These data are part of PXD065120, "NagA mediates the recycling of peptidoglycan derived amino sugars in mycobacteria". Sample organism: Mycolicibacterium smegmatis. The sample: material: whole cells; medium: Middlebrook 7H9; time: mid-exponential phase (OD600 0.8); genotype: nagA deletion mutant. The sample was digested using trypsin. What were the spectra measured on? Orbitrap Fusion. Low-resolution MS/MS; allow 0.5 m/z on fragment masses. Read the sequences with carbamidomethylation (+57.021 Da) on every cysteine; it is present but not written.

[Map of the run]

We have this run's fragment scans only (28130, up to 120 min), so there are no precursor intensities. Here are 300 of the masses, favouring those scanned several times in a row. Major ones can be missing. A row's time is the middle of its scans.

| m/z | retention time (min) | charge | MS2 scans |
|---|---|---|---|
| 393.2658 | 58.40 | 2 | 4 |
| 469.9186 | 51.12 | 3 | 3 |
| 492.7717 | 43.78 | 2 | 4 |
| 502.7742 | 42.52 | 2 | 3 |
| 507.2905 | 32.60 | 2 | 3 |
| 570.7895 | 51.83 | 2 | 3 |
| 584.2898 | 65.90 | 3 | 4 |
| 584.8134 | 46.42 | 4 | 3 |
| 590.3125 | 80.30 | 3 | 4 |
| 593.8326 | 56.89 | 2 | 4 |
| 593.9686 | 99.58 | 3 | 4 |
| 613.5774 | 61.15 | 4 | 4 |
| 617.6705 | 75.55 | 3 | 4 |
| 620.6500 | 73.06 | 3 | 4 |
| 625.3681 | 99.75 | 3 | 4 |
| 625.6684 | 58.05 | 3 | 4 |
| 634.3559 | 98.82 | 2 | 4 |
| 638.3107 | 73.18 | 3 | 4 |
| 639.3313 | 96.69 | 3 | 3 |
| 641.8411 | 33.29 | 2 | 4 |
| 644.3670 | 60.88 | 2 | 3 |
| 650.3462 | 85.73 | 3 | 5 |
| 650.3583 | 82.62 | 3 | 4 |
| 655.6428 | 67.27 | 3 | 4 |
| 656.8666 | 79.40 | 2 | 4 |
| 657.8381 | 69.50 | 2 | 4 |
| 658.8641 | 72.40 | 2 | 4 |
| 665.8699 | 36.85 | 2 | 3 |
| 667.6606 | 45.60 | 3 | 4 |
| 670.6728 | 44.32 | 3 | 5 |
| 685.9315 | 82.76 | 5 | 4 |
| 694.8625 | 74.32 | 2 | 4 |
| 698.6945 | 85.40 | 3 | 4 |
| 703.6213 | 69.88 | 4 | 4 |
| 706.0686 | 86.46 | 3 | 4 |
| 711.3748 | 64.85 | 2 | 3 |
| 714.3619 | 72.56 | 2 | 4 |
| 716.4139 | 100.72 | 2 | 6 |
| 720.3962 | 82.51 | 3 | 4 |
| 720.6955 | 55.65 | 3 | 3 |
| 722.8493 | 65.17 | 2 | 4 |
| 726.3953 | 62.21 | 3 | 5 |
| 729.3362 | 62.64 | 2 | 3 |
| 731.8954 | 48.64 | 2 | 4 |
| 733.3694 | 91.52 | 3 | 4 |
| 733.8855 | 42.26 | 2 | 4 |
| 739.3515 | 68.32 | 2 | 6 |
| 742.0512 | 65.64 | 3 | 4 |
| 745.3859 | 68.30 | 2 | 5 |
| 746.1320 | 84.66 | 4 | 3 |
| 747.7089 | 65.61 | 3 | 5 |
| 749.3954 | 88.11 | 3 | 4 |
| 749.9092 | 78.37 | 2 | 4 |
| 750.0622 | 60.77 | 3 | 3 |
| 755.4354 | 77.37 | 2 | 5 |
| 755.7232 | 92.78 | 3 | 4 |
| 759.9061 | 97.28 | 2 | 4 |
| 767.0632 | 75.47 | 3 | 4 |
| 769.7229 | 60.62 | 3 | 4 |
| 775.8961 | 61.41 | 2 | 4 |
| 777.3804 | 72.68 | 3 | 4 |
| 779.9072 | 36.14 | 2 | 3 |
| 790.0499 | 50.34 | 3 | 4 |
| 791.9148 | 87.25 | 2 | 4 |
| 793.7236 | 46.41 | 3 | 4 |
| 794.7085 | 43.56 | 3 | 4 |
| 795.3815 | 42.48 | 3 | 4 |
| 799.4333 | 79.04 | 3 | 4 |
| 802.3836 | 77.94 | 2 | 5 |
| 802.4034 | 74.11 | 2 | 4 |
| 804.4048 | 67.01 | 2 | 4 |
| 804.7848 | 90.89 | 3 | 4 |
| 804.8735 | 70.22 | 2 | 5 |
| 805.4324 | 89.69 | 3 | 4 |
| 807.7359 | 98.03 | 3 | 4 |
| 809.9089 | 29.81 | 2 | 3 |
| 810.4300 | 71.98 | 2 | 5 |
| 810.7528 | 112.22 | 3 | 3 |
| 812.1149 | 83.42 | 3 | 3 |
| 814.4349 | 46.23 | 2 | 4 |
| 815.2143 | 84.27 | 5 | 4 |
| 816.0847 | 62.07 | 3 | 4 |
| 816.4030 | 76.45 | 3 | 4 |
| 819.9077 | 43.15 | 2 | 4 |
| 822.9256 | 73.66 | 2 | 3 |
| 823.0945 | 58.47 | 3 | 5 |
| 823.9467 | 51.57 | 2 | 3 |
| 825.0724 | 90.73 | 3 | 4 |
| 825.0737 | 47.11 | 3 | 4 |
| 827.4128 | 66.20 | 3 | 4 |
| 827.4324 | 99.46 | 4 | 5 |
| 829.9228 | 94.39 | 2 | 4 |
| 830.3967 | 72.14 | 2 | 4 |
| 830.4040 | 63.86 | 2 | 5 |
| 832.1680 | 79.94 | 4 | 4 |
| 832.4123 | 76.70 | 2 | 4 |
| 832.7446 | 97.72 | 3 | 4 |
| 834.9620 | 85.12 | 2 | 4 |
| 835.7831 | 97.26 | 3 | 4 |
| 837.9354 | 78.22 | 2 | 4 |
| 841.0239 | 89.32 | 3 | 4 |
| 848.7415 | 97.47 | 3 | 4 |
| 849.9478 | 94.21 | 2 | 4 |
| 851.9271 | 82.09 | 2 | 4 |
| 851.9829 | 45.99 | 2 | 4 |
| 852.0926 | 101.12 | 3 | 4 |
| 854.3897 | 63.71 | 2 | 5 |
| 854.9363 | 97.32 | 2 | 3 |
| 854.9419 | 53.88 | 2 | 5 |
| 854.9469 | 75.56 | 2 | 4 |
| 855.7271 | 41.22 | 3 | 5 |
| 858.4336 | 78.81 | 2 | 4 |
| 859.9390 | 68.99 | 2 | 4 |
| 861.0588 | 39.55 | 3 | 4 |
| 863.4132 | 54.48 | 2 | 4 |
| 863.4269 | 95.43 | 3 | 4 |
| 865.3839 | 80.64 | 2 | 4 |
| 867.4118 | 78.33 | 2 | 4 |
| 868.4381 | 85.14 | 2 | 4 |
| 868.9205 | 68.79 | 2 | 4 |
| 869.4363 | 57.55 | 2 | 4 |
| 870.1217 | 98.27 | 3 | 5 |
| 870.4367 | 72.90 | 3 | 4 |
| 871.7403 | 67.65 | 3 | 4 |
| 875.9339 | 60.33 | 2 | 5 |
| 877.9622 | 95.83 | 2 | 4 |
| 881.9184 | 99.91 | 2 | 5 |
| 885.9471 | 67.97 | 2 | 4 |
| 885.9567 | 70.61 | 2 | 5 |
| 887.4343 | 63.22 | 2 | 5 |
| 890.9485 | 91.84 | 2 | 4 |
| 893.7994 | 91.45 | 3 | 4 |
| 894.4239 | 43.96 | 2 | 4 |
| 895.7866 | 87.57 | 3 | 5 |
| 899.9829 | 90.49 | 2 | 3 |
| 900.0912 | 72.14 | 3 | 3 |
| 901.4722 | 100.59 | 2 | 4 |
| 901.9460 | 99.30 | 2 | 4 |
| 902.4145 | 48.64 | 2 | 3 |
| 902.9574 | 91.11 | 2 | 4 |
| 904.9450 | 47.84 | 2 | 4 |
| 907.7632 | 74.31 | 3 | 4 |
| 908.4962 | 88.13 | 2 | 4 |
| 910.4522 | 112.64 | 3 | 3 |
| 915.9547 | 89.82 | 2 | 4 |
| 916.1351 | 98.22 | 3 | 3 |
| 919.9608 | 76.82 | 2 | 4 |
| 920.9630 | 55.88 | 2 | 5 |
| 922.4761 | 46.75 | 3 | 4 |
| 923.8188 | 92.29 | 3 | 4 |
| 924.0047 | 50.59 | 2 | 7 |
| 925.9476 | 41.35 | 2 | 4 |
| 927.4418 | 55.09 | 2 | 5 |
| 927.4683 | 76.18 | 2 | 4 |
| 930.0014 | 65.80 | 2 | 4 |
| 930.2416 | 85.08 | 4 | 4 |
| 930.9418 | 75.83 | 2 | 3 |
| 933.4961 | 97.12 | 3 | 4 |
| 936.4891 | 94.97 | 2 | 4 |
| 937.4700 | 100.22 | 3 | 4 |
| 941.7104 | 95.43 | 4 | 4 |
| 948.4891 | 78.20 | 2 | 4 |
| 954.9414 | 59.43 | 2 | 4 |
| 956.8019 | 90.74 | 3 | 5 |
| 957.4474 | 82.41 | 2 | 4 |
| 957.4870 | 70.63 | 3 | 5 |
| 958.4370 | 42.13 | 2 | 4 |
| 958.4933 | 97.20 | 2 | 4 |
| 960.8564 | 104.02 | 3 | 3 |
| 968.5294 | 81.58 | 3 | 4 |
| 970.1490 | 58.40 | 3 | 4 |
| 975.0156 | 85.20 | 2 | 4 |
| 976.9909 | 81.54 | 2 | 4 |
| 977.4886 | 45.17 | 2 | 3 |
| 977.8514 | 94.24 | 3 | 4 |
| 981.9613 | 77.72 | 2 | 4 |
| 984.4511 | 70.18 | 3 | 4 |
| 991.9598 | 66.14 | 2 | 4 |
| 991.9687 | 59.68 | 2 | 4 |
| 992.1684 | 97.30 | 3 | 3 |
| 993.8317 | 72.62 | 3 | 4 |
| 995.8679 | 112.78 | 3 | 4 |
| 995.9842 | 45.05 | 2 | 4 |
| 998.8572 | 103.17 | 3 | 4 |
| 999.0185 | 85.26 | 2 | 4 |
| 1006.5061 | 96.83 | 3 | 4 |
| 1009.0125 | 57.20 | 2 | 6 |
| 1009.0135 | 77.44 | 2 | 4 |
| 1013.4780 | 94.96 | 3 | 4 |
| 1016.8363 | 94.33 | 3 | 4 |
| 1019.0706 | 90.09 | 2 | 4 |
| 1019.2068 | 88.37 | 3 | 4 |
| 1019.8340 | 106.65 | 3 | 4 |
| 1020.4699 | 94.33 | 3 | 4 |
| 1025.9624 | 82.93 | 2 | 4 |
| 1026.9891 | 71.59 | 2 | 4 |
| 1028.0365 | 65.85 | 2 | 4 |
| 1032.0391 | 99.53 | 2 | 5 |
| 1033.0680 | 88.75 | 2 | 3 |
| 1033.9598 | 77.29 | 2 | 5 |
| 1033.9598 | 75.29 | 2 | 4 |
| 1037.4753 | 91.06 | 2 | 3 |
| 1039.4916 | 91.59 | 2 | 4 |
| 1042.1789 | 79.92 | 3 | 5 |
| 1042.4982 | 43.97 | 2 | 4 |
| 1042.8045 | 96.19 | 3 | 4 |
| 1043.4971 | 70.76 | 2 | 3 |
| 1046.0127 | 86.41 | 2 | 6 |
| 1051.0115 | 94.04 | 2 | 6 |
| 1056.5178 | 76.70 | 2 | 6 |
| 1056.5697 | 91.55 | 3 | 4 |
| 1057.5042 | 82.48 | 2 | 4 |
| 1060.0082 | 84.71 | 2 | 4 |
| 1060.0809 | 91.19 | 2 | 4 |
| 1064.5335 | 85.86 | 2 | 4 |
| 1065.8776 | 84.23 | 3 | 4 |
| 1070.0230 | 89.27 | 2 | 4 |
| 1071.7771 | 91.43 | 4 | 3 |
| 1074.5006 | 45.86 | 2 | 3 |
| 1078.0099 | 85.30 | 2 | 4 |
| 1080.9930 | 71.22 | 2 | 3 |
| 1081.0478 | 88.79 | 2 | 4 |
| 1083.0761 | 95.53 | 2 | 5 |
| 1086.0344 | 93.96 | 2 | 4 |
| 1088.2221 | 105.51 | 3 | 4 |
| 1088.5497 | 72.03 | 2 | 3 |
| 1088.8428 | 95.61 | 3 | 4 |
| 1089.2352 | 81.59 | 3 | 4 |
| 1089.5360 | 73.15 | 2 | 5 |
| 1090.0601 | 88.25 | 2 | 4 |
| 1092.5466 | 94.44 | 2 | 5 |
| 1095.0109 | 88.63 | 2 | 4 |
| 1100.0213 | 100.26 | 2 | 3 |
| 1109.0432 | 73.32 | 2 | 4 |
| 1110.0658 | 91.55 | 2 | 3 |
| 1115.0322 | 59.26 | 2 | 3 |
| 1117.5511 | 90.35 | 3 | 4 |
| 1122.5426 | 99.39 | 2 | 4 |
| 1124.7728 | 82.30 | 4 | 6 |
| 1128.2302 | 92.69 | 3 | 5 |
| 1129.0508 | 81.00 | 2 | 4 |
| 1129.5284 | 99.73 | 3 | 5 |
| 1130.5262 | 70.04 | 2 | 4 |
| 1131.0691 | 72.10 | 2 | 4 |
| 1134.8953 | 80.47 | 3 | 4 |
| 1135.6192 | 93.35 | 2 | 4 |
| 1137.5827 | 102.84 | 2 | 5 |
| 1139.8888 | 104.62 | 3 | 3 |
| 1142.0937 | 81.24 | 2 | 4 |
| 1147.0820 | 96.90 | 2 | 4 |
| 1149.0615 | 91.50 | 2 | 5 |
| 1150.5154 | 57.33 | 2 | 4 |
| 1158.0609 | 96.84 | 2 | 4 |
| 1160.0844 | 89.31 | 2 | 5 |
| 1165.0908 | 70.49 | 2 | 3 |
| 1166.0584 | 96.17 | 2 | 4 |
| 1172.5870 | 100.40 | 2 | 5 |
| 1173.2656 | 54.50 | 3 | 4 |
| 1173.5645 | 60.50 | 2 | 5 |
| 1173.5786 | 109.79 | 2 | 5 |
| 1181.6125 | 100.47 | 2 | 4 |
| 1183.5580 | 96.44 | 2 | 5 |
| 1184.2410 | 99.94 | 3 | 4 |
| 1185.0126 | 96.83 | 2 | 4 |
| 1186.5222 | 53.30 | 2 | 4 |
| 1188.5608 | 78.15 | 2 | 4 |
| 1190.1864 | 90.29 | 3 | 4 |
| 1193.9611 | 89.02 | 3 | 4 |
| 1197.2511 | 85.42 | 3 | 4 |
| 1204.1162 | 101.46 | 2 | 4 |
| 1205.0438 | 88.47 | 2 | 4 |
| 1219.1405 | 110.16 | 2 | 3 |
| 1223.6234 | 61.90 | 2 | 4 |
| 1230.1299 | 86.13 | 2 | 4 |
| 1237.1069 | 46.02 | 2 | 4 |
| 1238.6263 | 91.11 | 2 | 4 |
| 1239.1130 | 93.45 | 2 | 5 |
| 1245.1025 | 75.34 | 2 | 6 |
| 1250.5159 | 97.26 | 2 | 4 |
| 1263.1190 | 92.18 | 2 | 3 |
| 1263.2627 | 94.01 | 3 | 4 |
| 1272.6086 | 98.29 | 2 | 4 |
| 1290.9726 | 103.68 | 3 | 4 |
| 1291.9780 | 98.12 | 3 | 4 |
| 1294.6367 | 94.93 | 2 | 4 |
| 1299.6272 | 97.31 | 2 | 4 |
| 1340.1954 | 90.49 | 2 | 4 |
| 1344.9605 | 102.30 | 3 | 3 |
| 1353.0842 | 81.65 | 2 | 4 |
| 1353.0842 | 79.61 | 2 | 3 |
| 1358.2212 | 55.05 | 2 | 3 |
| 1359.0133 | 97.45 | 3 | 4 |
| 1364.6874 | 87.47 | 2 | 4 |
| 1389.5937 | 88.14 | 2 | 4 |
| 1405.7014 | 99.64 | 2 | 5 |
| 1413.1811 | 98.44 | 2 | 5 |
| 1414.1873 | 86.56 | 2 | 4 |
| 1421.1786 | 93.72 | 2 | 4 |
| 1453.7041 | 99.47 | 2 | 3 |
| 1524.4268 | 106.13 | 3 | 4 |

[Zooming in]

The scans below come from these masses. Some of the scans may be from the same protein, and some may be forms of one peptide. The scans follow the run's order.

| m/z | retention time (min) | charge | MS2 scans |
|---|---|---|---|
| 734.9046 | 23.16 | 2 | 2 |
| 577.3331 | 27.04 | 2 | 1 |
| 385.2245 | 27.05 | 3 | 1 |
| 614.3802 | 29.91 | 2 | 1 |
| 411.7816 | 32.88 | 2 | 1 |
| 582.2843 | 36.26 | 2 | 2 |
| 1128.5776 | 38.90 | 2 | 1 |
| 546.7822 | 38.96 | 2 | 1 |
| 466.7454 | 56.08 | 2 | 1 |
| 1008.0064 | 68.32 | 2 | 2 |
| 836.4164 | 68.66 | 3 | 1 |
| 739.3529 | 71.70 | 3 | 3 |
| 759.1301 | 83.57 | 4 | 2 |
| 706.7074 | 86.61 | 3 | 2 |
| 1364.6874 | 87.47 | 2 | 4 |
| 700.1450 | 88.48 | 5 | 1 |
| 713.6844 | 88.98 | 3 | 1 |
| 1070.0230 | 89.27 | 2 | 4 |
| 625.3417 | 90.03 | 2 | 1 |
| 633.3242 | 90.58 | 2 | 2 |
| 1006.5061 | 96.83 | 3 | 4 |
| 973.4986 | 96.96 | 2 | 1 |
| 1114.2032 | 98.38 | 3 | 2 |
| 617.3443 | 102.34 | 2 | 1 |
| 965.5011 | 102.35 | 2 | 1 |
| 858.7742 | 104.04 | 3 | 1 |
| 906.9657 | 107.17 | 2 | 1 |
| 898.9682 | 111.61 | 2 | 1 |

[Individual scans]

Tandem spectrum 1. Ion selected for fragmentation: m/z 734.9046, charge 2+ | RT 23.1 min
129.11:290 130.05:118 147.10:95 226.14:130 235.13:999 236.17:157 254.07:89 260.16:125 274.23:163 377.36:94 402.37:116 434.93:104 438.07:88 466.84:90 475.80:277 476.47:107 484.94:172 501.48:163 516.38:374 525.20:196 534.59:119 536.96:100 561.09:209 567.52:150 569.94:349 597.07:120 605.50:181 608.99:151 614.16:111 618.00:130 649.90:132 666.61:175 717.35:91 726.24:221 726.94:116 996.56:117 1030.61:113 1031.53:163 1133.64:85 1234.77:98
Best match: HPTHSGHLTVAALK 0.99
Source protein: Fatty-acid-CoA ligase FadD8 (fadD8, I7G308)
Identified fragments: {"y(1)-H2O": 129.11, "y(1)": 147.10, "b(2)": 235.13, "y(2)": 260.16, "y(4)": 402.37, "b(9)++": 484.94, "y(5)": 501.48, "y(11)++": 567.52, "b(11)++": 569.94, "b(12)++": 605.50, "y(12)++": 618.00, "y(13)++": 666.61, "y(10)": 996.56, "y(11)": 1133.64, "y(12)": 1234.77}

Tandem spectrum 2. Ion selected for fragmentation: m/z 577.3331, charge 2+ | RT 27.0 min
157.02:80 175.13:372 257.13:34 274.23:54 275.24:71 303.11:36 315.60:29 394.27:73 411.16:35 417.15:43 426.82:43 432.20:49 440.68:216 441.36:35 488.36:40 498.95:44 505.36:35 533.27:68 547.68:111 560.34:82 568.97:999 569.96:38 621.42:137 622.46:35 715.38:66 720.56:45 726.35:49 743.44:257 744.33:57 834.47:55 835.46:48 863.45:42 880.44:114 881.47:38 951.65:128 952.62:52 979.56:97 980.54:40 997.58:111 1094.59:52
Best match: RYNVPIHVR 0.99
Source protein: Aspartokinase (ask, I7GFK4)
Identified fragments: {"y(1)": 175.13, "y(2)-NH3": 257.13, "y(2)": 274.23, "b(2)-NH3": 303.11, "y(3)-NH3": 394.27, "y(3)": 411.16, "b(3)-NH3": 417.15, "b(7)++": 440.68, "a(4)": 505.36, "b(4)": 533.27, "y(5)": 621.42, "y(5) M+1": 622.46, "a(6)": 715.38, "y(6)": 720.56, "b(6)-NH3": 726.35, "b(6)": 743.44, "b(6) M+1": 744.33, "y(7)": 834.47, "b(7)-NH3": 863.45, "b(7)": 880.44, "b(7) M+1": 881.47, "a(8)": 951.65, "b(8)": 979.56, "y(8)": 997.58}

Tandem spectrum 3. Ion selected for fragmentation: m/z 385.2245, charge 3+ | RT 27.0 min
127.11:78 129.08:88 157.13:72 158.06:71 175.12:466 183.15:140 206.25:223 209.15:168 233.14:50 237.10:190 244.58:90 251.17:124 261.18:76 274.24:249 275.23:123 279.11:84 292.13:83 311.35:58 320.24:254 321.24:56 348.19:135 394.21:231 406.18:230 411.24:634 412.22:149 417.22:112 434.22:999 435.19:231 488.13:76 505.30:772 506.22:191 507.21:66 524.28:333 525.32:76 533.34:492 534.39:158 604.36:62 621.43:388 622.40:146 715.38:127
The same neutral mass as scan 2, in a different charge state and at about the same time. Recurring here: that scan's b(4), y(1), y(2), y(3) and y(5).
Best match: RYNVPIHVR 0.99
Source protein: Aspartokinase (ask, I7GFK4)
Identified fragments: {"a(1)": 129.08, "y(1)-H2O": 157.13, "y(1)": 175.12, "y(3)++": 206.25, "y(2)": 274.24, "y(7)+++": 279.11, "a(2)": 292.13, "y(5)++": 311.35, "b(2)": 320.24, "y(3)-NH3": 394.21, "a(3)": 406.18, "y(3)": 411.24, "y(3) M+1": 412.22, "b(3)-NH3": 417.22, "b(3)": 434.22, "b(3) M+1": 435.19, "y(4)": 524.28, "y(4) M+1": 525.32, "b(4)": 533.34, "b(4) M+1": 534.39, "y(5)-NH3": 604.36, "y(5)": 621.43, "y(5) M+1": 622.40}

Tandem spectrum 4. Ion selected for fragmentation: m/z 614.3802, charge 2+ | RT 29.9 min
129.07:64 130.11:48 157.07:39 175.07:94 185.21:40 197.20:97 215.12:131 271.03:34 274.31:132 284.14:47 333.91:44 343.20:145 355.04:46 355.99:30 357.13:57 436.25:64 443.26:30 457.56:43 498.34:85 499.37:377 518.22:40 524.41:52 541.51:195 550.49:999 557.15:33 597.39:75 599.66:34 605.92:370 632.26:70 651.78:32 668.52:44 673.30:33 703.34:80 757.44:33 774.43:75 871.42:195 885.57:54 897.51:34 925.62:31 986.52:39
Best match: RADIVLSGLRK 0.99
Source protein: FHA domain containing protein (MSMEI_1595, I7FGU0)
Identified fragments: {"b(3)": 343.20, "y(8)++": 443.26, "b(10)++": 541.51, "b(6)": 668.52, "y(8)": 885.57, "a(9)": 897.51, "b(9)": 925.62}

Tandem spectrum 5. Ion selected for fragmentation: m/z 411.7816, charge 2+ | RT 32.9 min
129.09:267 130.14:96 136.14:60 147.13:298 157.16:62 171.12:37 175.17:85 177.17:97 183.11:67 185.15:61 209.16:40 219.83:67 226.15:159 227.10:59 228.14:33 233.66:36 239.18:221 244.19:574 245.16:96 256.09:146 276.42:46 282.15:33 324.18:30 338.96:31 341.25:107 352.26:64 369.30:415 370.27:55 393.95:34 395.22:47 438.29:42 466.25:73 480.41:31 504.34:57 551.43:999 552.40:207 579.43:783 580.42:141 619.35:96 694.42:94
Best match: VRLPLPK 0.99
Source protein: Isoleucine--tRNA ligase (ileS, A0QX46)
Identified fragments: {"y(1)-H2O": 129.09, "y(1)": 147.13, "y(2)-H2O": 226.15, "b(2)-NH3": 239.18, "y(2)": 244.19, "b(2)": 256.09, "a(3)": 341.25, "b(3)-NH3": 352.26, "b(3)": 369.30, "b(3) M+1": 370.27, "a(4)": 438.29, "b(4)": 466.25, "a(5)": 551.43, "b(5)": 579.43, "b(5) M+1": 580.42}

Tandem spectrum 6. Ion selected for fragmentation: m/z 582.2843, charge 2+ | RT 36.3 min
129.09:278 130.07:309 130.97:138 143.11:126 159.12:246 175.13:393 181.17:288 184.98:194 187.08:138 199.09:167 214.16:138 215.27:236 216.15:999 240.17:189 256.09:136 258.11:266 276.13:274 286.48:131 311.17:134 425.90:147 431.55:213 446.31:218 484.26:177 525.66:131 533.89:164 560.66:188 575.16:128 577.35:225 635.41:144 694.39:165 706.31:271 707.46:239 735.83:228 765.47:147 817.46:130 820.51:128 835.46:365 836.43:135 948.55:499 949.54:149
Best match: SQIEEMGIEK 0.99
Source protein: Isoleucine--tRNA ligase (ileS, A0QX46)
Identified fragments: {"y(1)-H2O": 129.09, "b(2)-NH3": 199.09, "b(2)": 216.15, "y(2)": 276.13, "b(3)-H2O": 311.17, "y(4)": 446.31, "y(5)": 577.35, "y(6)": 706.31, "y(7)-H2O": 817.46, "y(7)": 835.46, "y(7) M+1": 836.43, "y(8)": 948.55, "y(8) M+1": 949.54}

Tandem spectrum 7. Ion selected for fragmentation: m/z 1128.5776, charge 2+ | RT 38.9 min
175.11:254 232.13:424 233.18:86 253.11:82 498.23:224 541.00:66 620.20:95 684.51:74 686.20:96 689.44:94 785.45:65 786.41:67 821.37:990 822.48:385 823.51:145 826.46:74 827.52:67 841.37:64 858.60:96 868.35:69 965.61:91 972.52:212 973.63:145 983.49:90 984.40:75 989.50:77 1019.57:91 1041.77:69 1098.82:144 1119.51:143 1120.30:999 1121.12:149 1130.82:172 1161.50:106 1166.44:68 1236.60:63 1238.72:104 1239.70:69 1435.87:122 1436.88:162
Best match: IRETIAALGGLPGADHGEHEGR 0.90
Source protein: FHA domain containing protein (MSMEI_1595, I7FGU0)
Identified fragments: {"y(1)": 175.11, "y(2)": 232.13, "b(2)-NH3": 253.11, "y(4)": 498.23, "b(6)": 684.51, "y(7)": 821.37, "y(7) M+1": 822.48, "b(8)": 868.35, "b(10)-NH3": 965.61, "y(9)-H2O": 989.50, "b(21)++": 1041.77, "prec-H2O++": 1119.51, "y(11)": 1161.50, "b(15)": 1435.87}

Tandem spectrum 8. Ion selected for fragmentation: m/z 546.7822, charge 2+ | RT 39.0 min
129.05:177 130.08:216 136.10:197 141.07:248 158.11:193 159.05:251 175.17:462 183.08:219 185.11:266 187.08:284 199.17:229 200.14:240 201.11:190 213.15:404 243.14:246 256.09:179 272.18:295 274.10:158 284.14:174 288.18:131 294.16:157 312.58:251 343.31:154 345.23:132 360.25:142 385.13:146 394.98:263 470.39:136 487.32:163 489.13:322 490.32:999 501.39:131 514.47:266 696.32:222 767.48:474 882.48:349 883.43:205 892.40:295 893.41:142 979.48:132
Best match: LPDATAETFK 0.99
Source protein: Fatty-acid-CoA ligase FadD8 (fadD8, I7G308)
Identified fragments: {"y(1)-H2O": 129.05, "y(1)-NH3": 130.08, "a(2)": 183.08, "y(2)": 294.16, "y(9)++": 490.32, "y(6)": 696.32, "y(7)": 767.48, "y(8)": 882.48, "y(8) M+1": 883.43, "y(9)": 979.48}

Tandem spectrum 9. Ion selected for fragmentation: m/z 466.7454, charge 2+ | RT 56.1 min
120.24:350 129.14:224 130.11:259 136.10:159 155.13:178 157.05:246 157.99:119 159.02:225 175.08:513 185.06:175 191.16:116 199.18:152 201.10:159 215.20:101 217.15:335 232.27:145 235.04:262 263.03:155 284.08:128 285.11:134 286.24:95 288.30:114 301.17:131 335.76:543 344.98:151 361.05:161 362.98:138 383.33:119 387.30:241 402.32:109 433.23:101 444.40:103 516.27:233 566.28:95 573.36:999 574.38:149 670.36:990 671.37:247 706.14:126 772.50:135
Best match: FDPGEVLR 0.99
Source protein: Fatty-acid-CoA ligase FadD8 (fadD8, I7G308)
Identified fragments: {"y(1)-H2O": 157.05, "y(1)": 175.08, "a(2)": 235.04, "b(2)": 263.03, "y(2)": 288.30, "y(6)++": 335.76, "y(3)": 387.30, "y(4)": 516.27, "y(5)": 573.36, "y(5) M+1": 574.38, "y(6)": 670.36, "y(6) M+1": 671.37}

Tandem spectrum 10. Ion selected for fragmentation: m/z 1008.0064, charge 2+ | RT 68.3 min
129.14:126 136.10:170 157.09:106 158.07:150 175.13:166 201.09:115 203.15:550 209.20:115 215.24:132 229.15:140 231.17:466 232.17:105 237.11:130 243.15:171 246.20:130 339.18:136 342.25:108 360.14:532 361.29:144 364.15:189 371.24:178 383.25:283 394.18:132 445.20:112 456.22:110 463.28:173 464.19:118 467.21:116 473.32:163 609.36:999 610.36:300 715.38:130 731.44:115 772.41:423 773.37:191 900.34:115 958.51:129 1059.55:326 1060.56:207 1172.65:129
Best match: MVELNQQITWYPEHVK 0.99
Source protein: Isoleucine--tRNA ligase (ileS, A0QX46)
Identified fragments: {"y(1)-H2O": 129.14, "Y immonium": 136.10, "a(2)": 203.15, "y(2)-NH3": 229.15, "b(2)": 231.17, "y(2)": 246.20, "b(3)-H2O": 342.25, "b(3)": 360.14, "b(3) M+1": 361.29, "y(3)": 383.25, "a(4)": 445.20, "b(4)-NH3": 456.22, "b(4)": 473.32, "y(5)": 609.36, "y(5) M+1": 610.36, "b(6)": 715.38, "y(6)": 772.41, "y(6) M+1": 773.37, "y(7)": 958.51, "y(8)": 1059.55, "y(8) M+1": 1060.56, "y(9)": 1172.65}

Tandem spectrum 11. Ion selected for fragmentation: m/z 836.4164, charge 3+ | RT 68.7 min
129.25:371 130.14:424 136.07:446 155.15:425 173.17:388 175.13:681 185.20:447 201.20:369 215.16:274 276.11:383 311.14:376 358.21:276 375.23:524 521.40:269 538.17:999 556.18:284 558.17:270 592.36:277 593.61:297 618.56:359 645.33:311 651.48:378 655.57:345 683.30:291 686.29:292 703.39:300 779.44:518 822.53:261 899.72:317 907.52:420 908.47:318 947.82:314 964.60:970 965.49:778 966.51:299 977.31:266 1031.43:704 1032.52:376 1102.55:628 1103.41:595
Best match: YDSLMAHAAAAPGSSLGQQIYVTR 0.90
Source protein: FHA domain containing protein (MSMEI_1595, I7FGU0)
Identified fragments: {"Y immonium": 136.07, "y(1)": 175.13, "y(2)": 276.11, "y(3)-NH3": 358.21, "y(3)": 375.23, "y(4)": 538.17, "y(5)": 651.48, "y(13)++": 703.39, "y(6)": 779.44, "y(7)": 907.52, "y(8)": 964.60, "b(10)": 1031.43, "b(10) M+1": 1032.52, "b(11)": 1102.55}

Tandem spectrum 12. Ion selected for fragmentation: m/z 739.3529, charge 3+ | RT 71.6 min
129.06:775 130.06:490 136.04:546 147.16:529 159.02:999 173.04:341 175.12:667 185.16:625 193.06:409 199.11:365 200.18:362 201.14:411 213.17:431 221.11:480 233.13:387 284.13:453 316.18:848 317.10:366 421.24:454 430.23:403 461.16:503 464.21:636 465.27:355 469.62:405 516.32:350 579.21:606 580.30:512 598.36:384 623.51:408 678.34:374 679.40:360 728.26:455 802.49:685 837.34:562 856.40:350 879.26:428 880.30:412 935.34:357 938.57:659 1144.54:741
Best match: VLPYCWNDETPLSSHELR 0.90
Source protein: Isoleucine--tRNA ligase (ileS, A0QX46)
Identified fragments: {"Y immonium": 136.04, "W immonium": 159.02, "y(1)": 175.12, "a(2)": 185.16, "b(2)": 213.17, "y(6)": 728.26, "y(8)": 938.57}

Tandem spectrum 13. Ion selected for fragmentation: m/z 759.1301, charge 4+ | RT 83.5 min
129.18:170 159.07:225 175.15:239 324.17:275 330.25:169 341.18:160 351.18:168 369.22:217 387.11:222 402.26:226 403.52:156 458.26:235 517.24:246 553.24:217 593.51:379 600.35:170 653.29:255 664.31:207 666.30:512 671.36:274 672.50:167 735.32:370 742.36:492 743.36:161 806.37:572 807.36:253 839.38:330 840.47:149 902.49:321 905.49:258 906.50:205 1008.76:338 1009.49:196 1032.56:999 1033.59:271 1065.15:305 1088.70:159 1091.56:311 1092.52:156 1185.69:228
Best match: SVHLTDWPEADVLPKDPDLVAAM[+15.9949]DQVR 0.99
Source protein: Isoleucine--tRNA ligase (ileS, A0QX46)
Identified fragments: {"W immonium": 159.07, "y(1)": 175.15, "b(3)": 324.17, "y(3)": 402.26, "y(4)": 517.24, "b(6)": 653.29, "y(5)": 664.31, "y(6)": 735.32, "y(7)": 806.37, "y(7) M+1": 807.36, "b(7)": 839.38, "b(7) M+1": 840.47, "b(16)++": 902.49, "y(8)": 905.49, "b(18)++": 1008.76, "b(19)++": 1065.15, "b(22)++": 1185.69}

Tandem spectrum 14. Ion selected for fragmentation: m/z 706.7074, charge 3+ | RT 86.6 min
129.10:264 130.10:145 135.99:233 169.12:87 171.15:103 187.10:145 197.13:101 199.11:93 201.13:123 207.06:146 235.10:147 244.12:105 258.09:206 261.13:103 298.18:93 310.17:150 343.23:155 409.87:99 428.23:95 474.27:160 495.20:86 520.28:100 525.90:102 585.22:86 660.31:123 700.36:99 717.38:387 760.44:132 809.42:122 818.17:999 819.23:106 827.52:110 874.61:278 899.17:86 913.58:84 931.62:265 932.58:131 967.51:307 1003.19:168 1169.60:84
Best match: DKPVLFLGDTTLTGGELADR 0.90
Source protein: Fatty-acid-CoA ligase FadD8 (fadD8, I7G308)
Identified fragments: {"b(3)++": 171.15, "b(2)": 244.12, "y(3)-H2O": 343.23, "y(8)++": 409.87, "y(4)": 474.27, "y(5)-H2O or b(11)-H2O++": 585.22, "y(6)": 660.31, "b(6)": 700.36, "y(7)": 717.38, "y(8)": 818.17, "y(8) M+1": 819.23, "y(9)": 931.62, "y(9) M+1": 932.58, "b(9)-H2O": 967.51, "b(11)-H2O": 1169.60}

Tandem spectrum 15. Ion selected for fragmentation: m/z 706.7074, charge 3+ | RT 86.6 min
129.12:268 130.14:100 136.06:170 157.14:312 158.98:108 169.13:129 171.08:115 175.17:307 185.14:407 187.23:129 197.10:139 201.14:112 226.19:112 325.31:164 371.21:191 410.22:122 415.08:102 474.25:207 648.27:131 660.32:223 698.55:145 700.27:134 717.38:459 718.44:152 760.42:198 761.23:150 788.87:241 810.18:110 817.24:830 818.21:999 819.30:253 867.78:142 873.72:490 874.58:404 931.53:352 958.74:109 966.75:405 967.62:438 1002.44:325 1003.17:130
The same precursor as scan 14 and at about the same time. The peaks in common include that scan's b(3)++, y(4), y(6), y(7) and y(9).
Best match: DKPVLFLGDTTLTGGELADR 0.90
Source protein: Fatty-acid-CoA ligase FadD8 (fadD8, I7G308)
Identified fragments: {"y(1)-H2O": 157.14, "b(3)++": 171.08, "y(1)": 175.17, "b(2)-H2O": 226.19, "y(4)": 474.25, "y(6)": 660.32, "b(6) or y(7)-NH3": 700.27, "y(7)": 717.38, "y(7) M+1": 718.44, "y(9)": 931.53, "b(9)-H2O": 967.62, "y(19)++": 1002.44}

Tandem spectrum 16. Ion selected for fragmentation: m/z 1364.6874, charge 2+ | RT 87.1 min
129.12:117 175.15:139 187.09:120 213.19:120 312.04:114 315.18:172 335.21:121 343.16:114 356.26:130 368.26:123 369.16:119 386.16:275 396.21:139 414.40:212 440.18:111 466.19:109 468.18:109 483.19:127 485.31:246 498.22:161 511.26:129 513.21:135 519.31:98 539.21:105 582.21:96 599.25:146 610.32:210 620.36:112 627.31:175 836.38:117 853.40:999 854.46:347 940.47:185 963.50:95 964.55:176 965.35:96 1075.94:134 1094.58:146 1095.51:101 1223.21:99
Best match: AGEGVVNPDGTLTAGPVVLQPEEYTSK 0.90
Source protein: Isoleucine--tRNA ligase (ileS, A0QX46)
Identified fragments: {"b(2)": 129.12, "b(4)": 315.18, "y(3)": 335.21, "a(5)": 386.16, "b(5)-H2O": 396.21, "a(6)": 485.31, "y(4)": 498.22, "b(6)": 513.21, "a(7)": 599.25, "b(7)-NH3 or y(5)-NH3": 610.32, "y(5) or b(7)": 627.31, "y(7)-NH3": 836.38, "y(7)": 853.40, "y(7) M+1": 854.46, "y(8)-H2O": 963.50, "y(9)": 1094.58, "y(9) M+1": 1095.51}

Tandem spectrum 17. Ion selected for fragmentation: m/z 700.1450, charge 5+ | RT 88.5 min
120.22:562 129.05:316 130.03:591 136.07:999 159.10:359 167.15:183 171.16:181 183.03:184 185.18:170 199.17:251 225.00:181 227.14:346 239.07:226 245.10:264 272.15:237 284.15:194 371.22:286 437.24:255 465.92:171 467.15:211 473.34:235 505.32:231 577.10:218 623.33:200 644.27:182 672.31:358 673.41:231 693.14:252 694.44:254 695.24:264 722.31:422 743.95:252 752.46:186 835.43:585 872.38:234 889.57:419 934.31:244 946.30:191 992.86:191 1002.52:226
Best match: REGAEEYVFYDGPPFANGLPHYGHLLTGYVK 0.90
Source protein: Isoleucine--tRNA ligase (ileS, A0QX46)
Identified fragments: {"F immonium": 120.22, "a(1) or y(1)-H2O": 129.05, "Y immonium": 136.07, "b(5)++": 272.15, "y(5)++": 284.15, "y(8)++": 465.92, "a(6) or y(11)++": 644.27, "b(6)": 672.31, "y(12)++": 693.14, "y(19)+++": 694.44, "b(7) or y(15)++": 835.43, "b(8)": 934.31, "y(18)++": 992.86}

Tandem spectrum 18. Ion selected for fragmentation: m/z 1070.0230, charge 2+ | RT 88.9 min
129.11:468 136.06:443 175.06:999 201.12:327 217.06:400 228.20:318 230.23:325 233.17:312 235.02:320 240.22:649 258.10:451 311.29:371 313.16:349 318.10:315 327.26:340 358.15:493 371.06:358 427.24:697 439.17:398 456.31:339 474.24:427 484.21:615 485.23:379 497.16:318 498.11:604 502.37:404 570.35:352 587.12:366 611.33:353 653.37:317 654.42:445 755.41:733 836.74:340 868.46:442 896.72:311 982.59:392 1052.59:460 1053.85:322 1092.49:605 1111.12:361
Best match: GSIEDIPMEDAILTGVAHDR 0.90
Source protein: Aspartokinase (ask, I7GFK4)
Identified fragments: {"y(1)": 175.06, "a(3)": 230.23, "b(3)": 258.10, "y(3)": 427.24, "a(5)": 474.24, "b(5)-H2O": 484.21, "y(4)": 498.11, "y(6)": 654.42, "y(7)": 755.41, "y(8)": 868.46, "y(10)": 1052.59}

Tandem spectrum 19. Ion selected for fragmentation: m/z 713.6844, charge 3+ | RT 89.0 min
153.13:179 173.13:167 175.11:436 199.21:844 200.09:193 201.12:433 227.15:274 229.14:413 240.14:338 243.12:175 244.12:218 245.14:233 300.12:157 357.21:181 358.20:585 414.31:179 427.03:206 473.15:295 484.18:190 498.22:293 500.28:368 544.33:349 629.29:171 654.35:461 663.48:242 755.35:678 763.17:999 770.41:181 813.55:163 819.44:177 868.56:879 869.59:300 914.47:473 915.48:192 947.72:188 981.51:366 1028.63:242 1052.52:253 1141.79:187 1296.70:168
The same neutral mass as scan 18, at another charge and at about the same time. Recurring here: scan 18's y(1), y(4), y(6), y(7), y(8) and y(10).
Best match: GSIEDIPMEDAILTGVAHDR 0.99
Source protein: Aspartokinase (ask, I7GFK4)
Identified fragments: {"y(1)": 175.11, "b(3)-H2O": 240.14, "y(3) or y(12)-H2O+++": 427.03, "b(5)-H2O": 484.18, "y(4)": 498.22, "b(10)++": 544.33, "y(6)": 654.35, "y(7)": 755.35, "y(14)++": 763.17, "y(15)++": 819.44, "y(8)": 868.56, "y(8) M+1": 869.59, "y(9)": 981.51, "y(10)": 1052.52, "y(12)": 1296.70}

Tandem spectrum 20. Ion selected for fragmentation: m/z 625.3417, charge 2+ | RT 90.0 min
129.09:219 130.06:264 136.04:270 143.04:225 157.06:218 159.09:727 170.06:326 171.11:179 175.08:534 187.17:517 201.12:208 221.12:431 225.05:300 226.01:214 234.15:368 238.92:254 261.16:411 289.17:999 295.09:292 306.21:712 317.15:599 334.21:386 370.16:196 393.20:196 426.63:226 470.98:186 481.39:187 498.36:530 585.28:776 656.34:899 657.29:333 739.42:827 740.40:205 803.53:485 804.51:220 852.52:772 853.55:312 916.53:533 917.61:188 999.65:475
Best match: WFLM[+15.9949]ASPILR 0.99
Source protein: Isoleucine--tRNA ligase (ileS, A0QX46)
Identified fragments: {"y(1)-H2O": 157.06, "y(1)": 175.08, "a(2)": 306.21, "b(2)": 334.21, "y(7)-H2O++": 393.20, "y(4)-NH3": 481.39, "y(4)": 498.36, "y(5)": 585.28, "y(6)": 656.34, "y(6) M+1": 657.29, "y(7)": 803.53, "y(7) M+1": 804.51, "y(8)": 916.53, "y(8) M+1": 917.61}

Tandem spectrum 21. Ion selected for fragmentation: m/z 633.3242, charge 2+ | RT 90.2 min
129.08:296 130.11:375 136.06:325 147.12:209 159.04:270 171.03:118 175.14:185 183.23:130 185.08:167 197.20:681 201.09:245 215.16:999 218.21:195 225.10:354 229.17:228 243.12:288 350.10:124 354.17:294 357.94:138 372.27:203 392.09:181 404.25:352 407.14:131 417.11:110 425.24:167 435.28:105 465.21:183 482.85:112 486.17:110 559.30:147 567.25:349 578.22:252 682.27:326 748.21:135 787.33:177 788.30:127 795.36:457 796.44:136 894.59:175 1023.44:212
Best match: ELEVLDYWAK 0.99
Source protein: Isoleucine--tRNA ligase (ileS, A0QX46)
Identified fragments: {"y(1)-H2O": 129.08, "y(1)-NH3": 130.11, "Y immonium": 136.06, "y(1)": 147.12, "W immonium": 159.04, "y(2)-NH3": 201.09, "a(2)": 215.16, "y(2)": 218.21, "b(2)-H2O": 225.10, "b(2)": 243.12, "b(3)-H2O": 354.17, "b(3)": 372.27, "y(3)": 404.25, "y(4)": 567.25, "y(5)": 682.27, "y(6)": 795.36, "y(6) M+1": 796.44, "y(7)": 894.59, "y(8)": 1023.44}

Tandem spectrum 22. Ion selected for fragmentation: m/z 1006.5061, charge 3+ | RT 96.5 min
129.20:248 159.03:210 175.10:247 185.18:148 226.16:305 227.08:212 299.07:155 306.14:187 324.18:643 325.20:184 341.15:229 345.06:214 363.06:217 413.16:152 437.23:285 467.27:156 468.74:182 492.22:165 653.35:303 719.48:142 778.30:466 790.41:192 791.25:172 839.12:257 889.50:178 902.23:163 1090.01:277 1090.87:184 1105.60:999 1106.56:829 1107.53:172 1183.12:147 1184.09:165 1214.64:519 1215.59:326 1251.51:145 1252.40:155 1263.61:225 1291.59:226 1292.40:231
Against scan 13, the neutral mass is about 15.99 Da lighter. Shared peaks include scan 13's b(3), b(6) and y(1). Shifted by that mass: scan 13's y(6) to 719.48, y(7) to 790.41, y(8) to 889.50.
Best match: SVHLTDWPEADVLPKDPDLVAAMDQVR 0.90
Source protein: Isoleucine--tRNA ligase (ileS, A0QX46)
Identified fragments: {"W immonium": 159.03, "y(1)": 175.10, "b(3)-H2O": 306.14, "b(3)": 324.18, "b(4)": 437.23, "b(8)++": 468.74, "b(6)": 653.35, "y(6)": 719.48, "y(14)++": 778.30, "y(7)": 790.41, "y(8)": 889.50, "y(20)++": 1090.01, "b(20)-H2O++": 1105.60, "y(21)++": 1183.12, "y(11)": 1214.64, "y(11) M+1": 1215.59, "b(11)": 1251.51, "y(23)++": 1291.59}

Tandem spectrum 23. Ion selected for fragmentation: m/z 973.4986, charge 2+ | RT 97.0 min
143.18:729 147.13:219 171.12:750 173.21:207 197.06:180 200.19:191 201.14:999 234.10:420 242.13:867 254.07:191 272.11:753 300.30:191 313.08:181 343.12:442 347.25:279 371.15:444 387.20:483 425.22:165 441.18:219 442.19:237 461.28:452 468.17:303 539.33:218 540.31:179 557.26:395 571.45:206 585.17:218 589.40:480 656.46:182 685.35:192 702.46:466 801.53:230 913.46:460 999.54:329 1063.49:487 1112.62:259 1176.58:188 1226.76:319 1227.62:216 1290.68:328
Best match: AVAEADVNIDM[+15.9949]VLQNISK 0.99
Source protein: Aspartokinase (ask, I7GFK4)
Identified fragments: {"a(2)": 143.18, "y(1)": 147.13, "b(2)": 171.12, "y(2)": 234.10, "b(3)": 242.13, "y(3)": 347.25, "b(4)": 371.15, "b(5)-NH3": 425.22, "b(5)": 442.19, "y(4)": 461.28, "b(6)-H2O": 539.33, "b(6)": 557.26, "y(5)": 589.40, "b(7)": 656.46, "y(6)-NH3": 685.35, "y(6)": 702.46, "y(7)": 801.53, "y(9)": 1063.49, "y(10)": 1176.58, "y(11)": 1290.68}

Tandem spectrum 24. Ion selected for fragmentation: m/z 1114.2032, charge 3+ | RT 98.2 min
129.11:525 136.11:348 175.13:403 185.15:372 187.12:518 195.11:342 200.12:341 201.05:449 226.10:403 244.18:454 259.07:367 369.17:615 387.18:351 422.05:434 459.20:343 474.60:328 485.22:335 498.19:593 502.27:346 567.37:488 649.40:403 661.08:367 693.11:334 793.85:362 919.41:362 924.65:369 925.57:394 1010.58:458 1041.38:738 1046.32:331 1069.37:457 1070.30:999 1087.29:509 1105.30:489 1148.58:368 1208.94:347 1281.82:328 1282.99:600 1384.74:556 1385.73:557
Best match: EGAEEYVFYDGPPFANGLPHYGHLLTGYVK 0.90
Source protein: Isoleucine--tRNA ligase (ileS, A0QX46)
Identified fragments: {"y(1)-H2O": 129.11, "Y immonium": 136.11, "b(2)": 187.12, "b(4)": 387.18, "y(5)": 567.37, "y(12)++": 693.11, "b(8) or b(25)+++": 925.57, "y(19)++": 1041.38, "y(20)++": 1069.37, "y(22)++": 1208.94, "y(12)": 1384.74, "y(12) M+1": 1385.73}

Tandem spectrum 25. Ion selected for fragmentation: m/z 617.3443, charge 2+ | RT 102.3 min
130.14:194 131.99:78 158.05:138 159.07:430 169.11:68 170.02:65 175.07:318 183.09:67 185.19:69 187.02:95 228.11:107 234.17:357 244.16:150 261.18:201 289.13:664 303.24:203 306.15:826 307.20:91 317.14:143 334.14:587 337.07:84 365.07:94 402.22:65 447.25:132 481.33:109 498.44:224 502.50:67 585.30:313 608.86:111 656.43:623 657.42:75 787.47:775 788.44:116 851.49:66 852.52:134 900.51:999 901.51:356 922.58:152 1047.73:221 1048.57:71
Against scan 20, this peptide measures about 15.99 Da lighter. Shared peaks include scan 20's b(2), y(1), y(4), y(5) and y(6). Moved by the same mass: scan 20's y(7) to 787.47, y(8) to 900.51.
Best match: WFLMASPILR 0.99
Source protein: Isoleucine--tRNA ligase (ileS, A0QX46)
Identified fragments: {"y(1)-NH3": 158.05, "y(1)": 175.07, "a(2)": 306.15, "b(2)-NH3": 317.14, "b(2)": 334.14, "b(3)": 447.25, "y(4)-NH3": 481.33, "y(4)": 498.44, "y(5)": 585.30, "y(6)": 656.43, "y(6) M+1": 657.42, "y(7)": 787.47, "y(7) M+1": 788.44, "y(8)": 900.51, "y(8) M+1": 901.51, "y(9)": 1047.73, "y(9) M+1": 1048.57}

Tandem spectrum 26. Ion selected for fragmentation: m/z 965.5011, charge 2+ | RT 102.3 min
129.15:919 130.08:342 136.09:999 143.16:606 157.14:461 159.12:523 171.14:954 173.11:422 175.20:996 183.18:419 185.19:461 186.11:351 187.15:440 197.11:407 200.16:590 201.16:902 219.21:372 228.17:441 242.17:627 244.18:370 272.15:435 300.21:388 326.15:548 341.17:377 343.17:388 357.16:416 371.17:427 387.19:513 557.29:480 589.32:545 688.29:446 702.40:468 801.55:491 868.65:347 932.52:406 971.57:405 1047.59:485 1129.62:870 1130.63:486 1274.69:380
Against scan 23, this peptide measures about 16.00 Da lighter. Shared peaks include scan 23's b(2), b(3), b(4), b(6), y(5), y(6) and y(7). Shifted by that mass: scan 23's y(9) to 1047.59, y(11) to 1274.69.
Best match: AVAEADVNIDMVLQNISK 0.99
Source protein: Aspartokinase (ask, I7GFK4)
Identified fragments: {"y(1)-H2O": 129.15, "a(2)": 143.16, "b(2)": 171.14, "b(3)": 242.17, "a(4)": 343.17, "b(4)": 371.17, "b(6)": 557.29, "y(5)": 589.32, "y(6)": 702.40, "y(7)": 801.55, "y(8)": 932.52, "y(9)": 1047.59, "b(11)": 1129.62, "b(11) M+1": 1130.63, "y(11)": 1274.69}

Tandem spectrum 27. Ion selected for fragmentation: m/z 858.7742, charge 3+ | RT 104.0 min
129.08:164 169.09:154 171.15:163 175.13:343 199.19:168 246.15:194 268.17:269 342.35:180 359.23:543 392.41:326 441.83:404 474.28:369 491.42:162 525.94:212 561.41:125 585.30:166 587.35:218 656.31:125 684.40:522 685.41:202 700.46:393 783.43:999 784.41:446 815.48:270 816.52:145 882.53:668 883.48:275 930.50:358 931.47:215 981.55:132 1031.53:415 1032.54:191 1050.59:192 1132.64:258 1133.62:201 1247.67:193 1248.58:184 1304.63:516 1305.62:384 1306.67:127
Best match: KAGNDVVVVVSAMGDTTDDLLDLAR 0.99
Source protein: Aspartokinase (ask, I7GFK4)
Identified fragments: {"b(3)++": 129.08, "y(1)": 175.13, "y(2)": 246.15, "y(3)": 359.23, "b(8)++": 392.41, "b(9)++": 441.83, "y(4)": 474.28, "b(10)++": 491.42, "b(12)-H2O++": 561.41, "b(6)": 585.30, "y(5)": 587.35, "a(7) or b(14)-NH3++": 656.31, "b(7)": 684.40, "b(7) M+1": 685.41, "y(6)": 700.46, "b(8)": 783.43, "b(8) M+1": 784.41, "y(7)": 815.48, "y(7) M+1": 816.52, "b(9)": 882.53, "b(9) M+1": 883.48, "y(8)": 930.50, "y(8) M+1": 931.47, "b(10)": 981.55, "y(9)": 1031.53, "y(9) M+1": 1032.54, "b(11)-H2O": 1050.59, "y(10)": 1132.64, "y(10) M+1": 1133.62, "y(11)": 1247.67, "y(11) M+1": 1248.58, "y(12)": 1304.63, "y(12) M+1": 1305.62}

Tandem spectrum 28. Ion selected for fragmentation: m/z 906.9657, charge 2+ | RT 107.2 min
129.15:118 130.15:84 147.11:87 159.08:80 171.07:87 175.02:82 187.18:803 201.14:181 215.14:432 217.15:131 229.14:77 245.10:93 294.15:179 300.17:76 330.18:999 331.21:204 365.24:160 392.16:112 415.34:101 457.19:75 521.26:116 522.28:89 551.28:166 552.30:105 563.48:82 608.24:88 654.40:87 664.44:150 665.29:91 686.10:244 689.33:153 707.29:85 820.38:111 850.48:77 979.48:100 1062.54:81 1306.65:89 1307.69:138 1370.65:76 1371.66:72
Best match: TLDLPFM[+15.9949]ESVIWAFK 0.99
Source protein: Isoleucine--tRNA ligase (ileS, A0QX46)
Identified fragments: {"y(1)-H2O": 129.15, "y(1)": 147.11, "W immonium": 159.08, "a(2)": 187.18, "b(2)": 215.14, "y(2)": 294.15, "b(3)": 330.18, "y(3)": 365.24, "a(4)": 415.34, "y(4)": 551.28, "y(5)": 664.44, "y(11)++": 686.10, "y(7)": 850.48, "y(8)": 979.48, "y(11)": 1370.65, "y(11) M+1": 1371.66}

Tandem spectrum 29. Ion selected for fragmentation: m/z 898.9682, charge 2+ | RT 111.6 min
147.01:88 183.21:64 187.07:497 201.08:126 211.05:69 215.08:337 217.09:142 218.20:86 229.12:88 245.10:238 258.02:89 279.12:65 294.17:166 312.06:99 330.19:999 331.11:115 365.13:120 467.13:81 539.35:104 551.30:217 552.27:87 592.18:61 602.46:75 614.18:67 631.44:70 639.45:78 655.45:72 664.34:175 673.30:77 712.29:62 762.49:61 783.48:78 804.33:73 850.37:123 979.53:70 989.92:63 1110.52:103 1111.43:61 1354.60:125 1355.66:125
Against scan 28, the neutral mass is about 15.99 Da lighter. The peaks in common include that scan's b(3), y(1), y(2), y(3), y(4), y(5), y(7) and y(8). Moved by the same mass: that scan's y(11) to 1354.60.
Best match: TLDLPFMESVIWAFK 0.99
Source protein: Isoleucine--tRNA ligase (ileS, A0QX46)
Identified fragments: {"y(1)": 147.01, "a(2)": 187.07, "b(2)": 215.08, "y(2)": 294.17, "b(3)-H2O": 312.06, "b(3)": 330.19, "y(3)": 365.13, "y(4)": 551.30, "y(4) M+1": 552.27, "y(5)": 664.34, "y(7)": 850.37, "y(8)": 979.53, "y(9)": 1110.52, "y(9) M+1": 1111.43, "y(11)": 1354.60, "y(11) M+1": 1355.66}

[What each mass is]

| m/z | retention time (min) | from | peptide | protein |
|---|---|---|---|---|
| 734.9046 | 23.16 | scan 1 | HPTHSGHLTVAALK | fadD8 |
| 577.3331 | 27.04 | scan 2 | RYNVPIHVR | ask |
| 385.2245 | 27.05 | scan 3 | RYNVPIHVR | ask |
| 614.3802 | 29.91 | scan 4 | RADIVLSGLRK | FHA domain containing protein (I7FGU0) |
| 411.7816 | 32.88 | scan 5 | VRLPLPK | ileS |
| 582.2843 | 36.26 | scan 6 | SQIEEMGIEK | ileS |
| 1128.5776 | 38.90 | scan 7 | IRETIAALGGLPGADHGEHEGR | FHA domain containing protein (I7FGU0) |
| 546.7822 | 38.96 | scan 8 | LPDATAETFK | fadD8 |
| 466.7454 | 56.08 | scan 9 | FDPGEVLR | fadD8 |
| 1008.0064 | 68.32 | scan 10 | MVELNQQITWYPEHVK | ileS |
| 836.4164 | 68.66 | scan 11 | YDSLMAHAAAAPGSSLGQQIYVTR | FHA domain containing protein (I7FGU0) |
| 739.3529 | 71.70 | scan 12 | VLPYCWNDETPLSSHELR | ileS |
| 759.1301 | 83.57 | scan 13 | SVHLTDWPEADVLPKDPDLVAAM[+15.9949]DQVR | ileS |
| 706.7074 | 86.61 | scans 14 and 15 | DKPVLFLGDTTLTGGELADR | fadD8 |
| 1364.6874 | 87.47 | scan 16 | AGEGVVNPDGTLTAGPVVLQPEEYTSK | ileS |
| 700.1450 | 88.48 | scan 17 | REGAEEYVFYDGPPFANGLPHYGHLLTGYVK | ileS |
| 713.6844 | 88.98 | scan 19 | GSIEDIPMEDAILTGVAHDR | ask |
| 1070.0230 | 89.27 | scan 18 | GSIEDIPMEDAILTGVAHDR | ask |
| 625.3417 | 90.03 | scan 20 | WFLM[+15.9949]ASPILR | ileS |
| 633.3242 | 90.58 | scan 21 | ELEVLDYWAK | ileS |
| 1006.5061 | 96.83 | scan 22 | SVHLTDWPEADVLPKDPDLVAAMDQVR | ileS |
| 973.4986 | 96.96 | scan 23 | AVAEADVNIDM[+15.9949]VLQNISK | ask |
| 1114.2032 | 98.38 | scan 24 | EGAEEYVFYDGPPFANGLPHYGHLLTGYVK | ileS |
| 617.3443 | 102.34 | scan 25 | WFLMASPILR | ileS |
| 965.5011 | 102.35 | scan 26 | AVAEADVNIDMVLQNISK | ask |
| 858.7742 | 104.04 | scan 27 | KAGNDVVVVVSAMGDTTDDLLDLAR | ask |
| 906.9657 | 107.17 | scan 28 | TLDLPFM[+15.9949]ESVIWAFK | ileS |
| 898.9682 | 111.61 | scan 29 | TLDLPFMESVIWAFK | ileS |

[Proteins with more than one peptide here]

- Scans 1, 8, 9, 14 and 15: 4 peptides of Fatty-acid-CoA ligase FadD8 (fadD8, I7G308). These scans cover residues 46-59, 63-82, 285-292 and 422-431 of its 571 residues.
- Scans 2, 3, 18, 19, 23, 26 and 27: 4 peptides of Aspartokinase (ask, I7GFK4). These scans cover residues 31-55, 222-230, 243-262 and 285-302 of its 421 residues.
- Scans 4, 7 and 11: 3 peptides of FHA domain containing protein (MSMEI_1595, I7FGU0). These scans cover residues 43-53, 82-105 and 143-164 of its 199 residues.
- Scans 5, 6, 10, 12, 13, 16, 17, 20, 21, 22, 24, 25, 28 and 29: 11 peptides of Isoleucine--tRNA ligase (ileS, A0QX46). These scans cover residues 16-25, 36-66, 107-116, 151-165, 179-196, 433-448, 643-652, 791-817, 834-840 and 905-931 of its 1040 residues.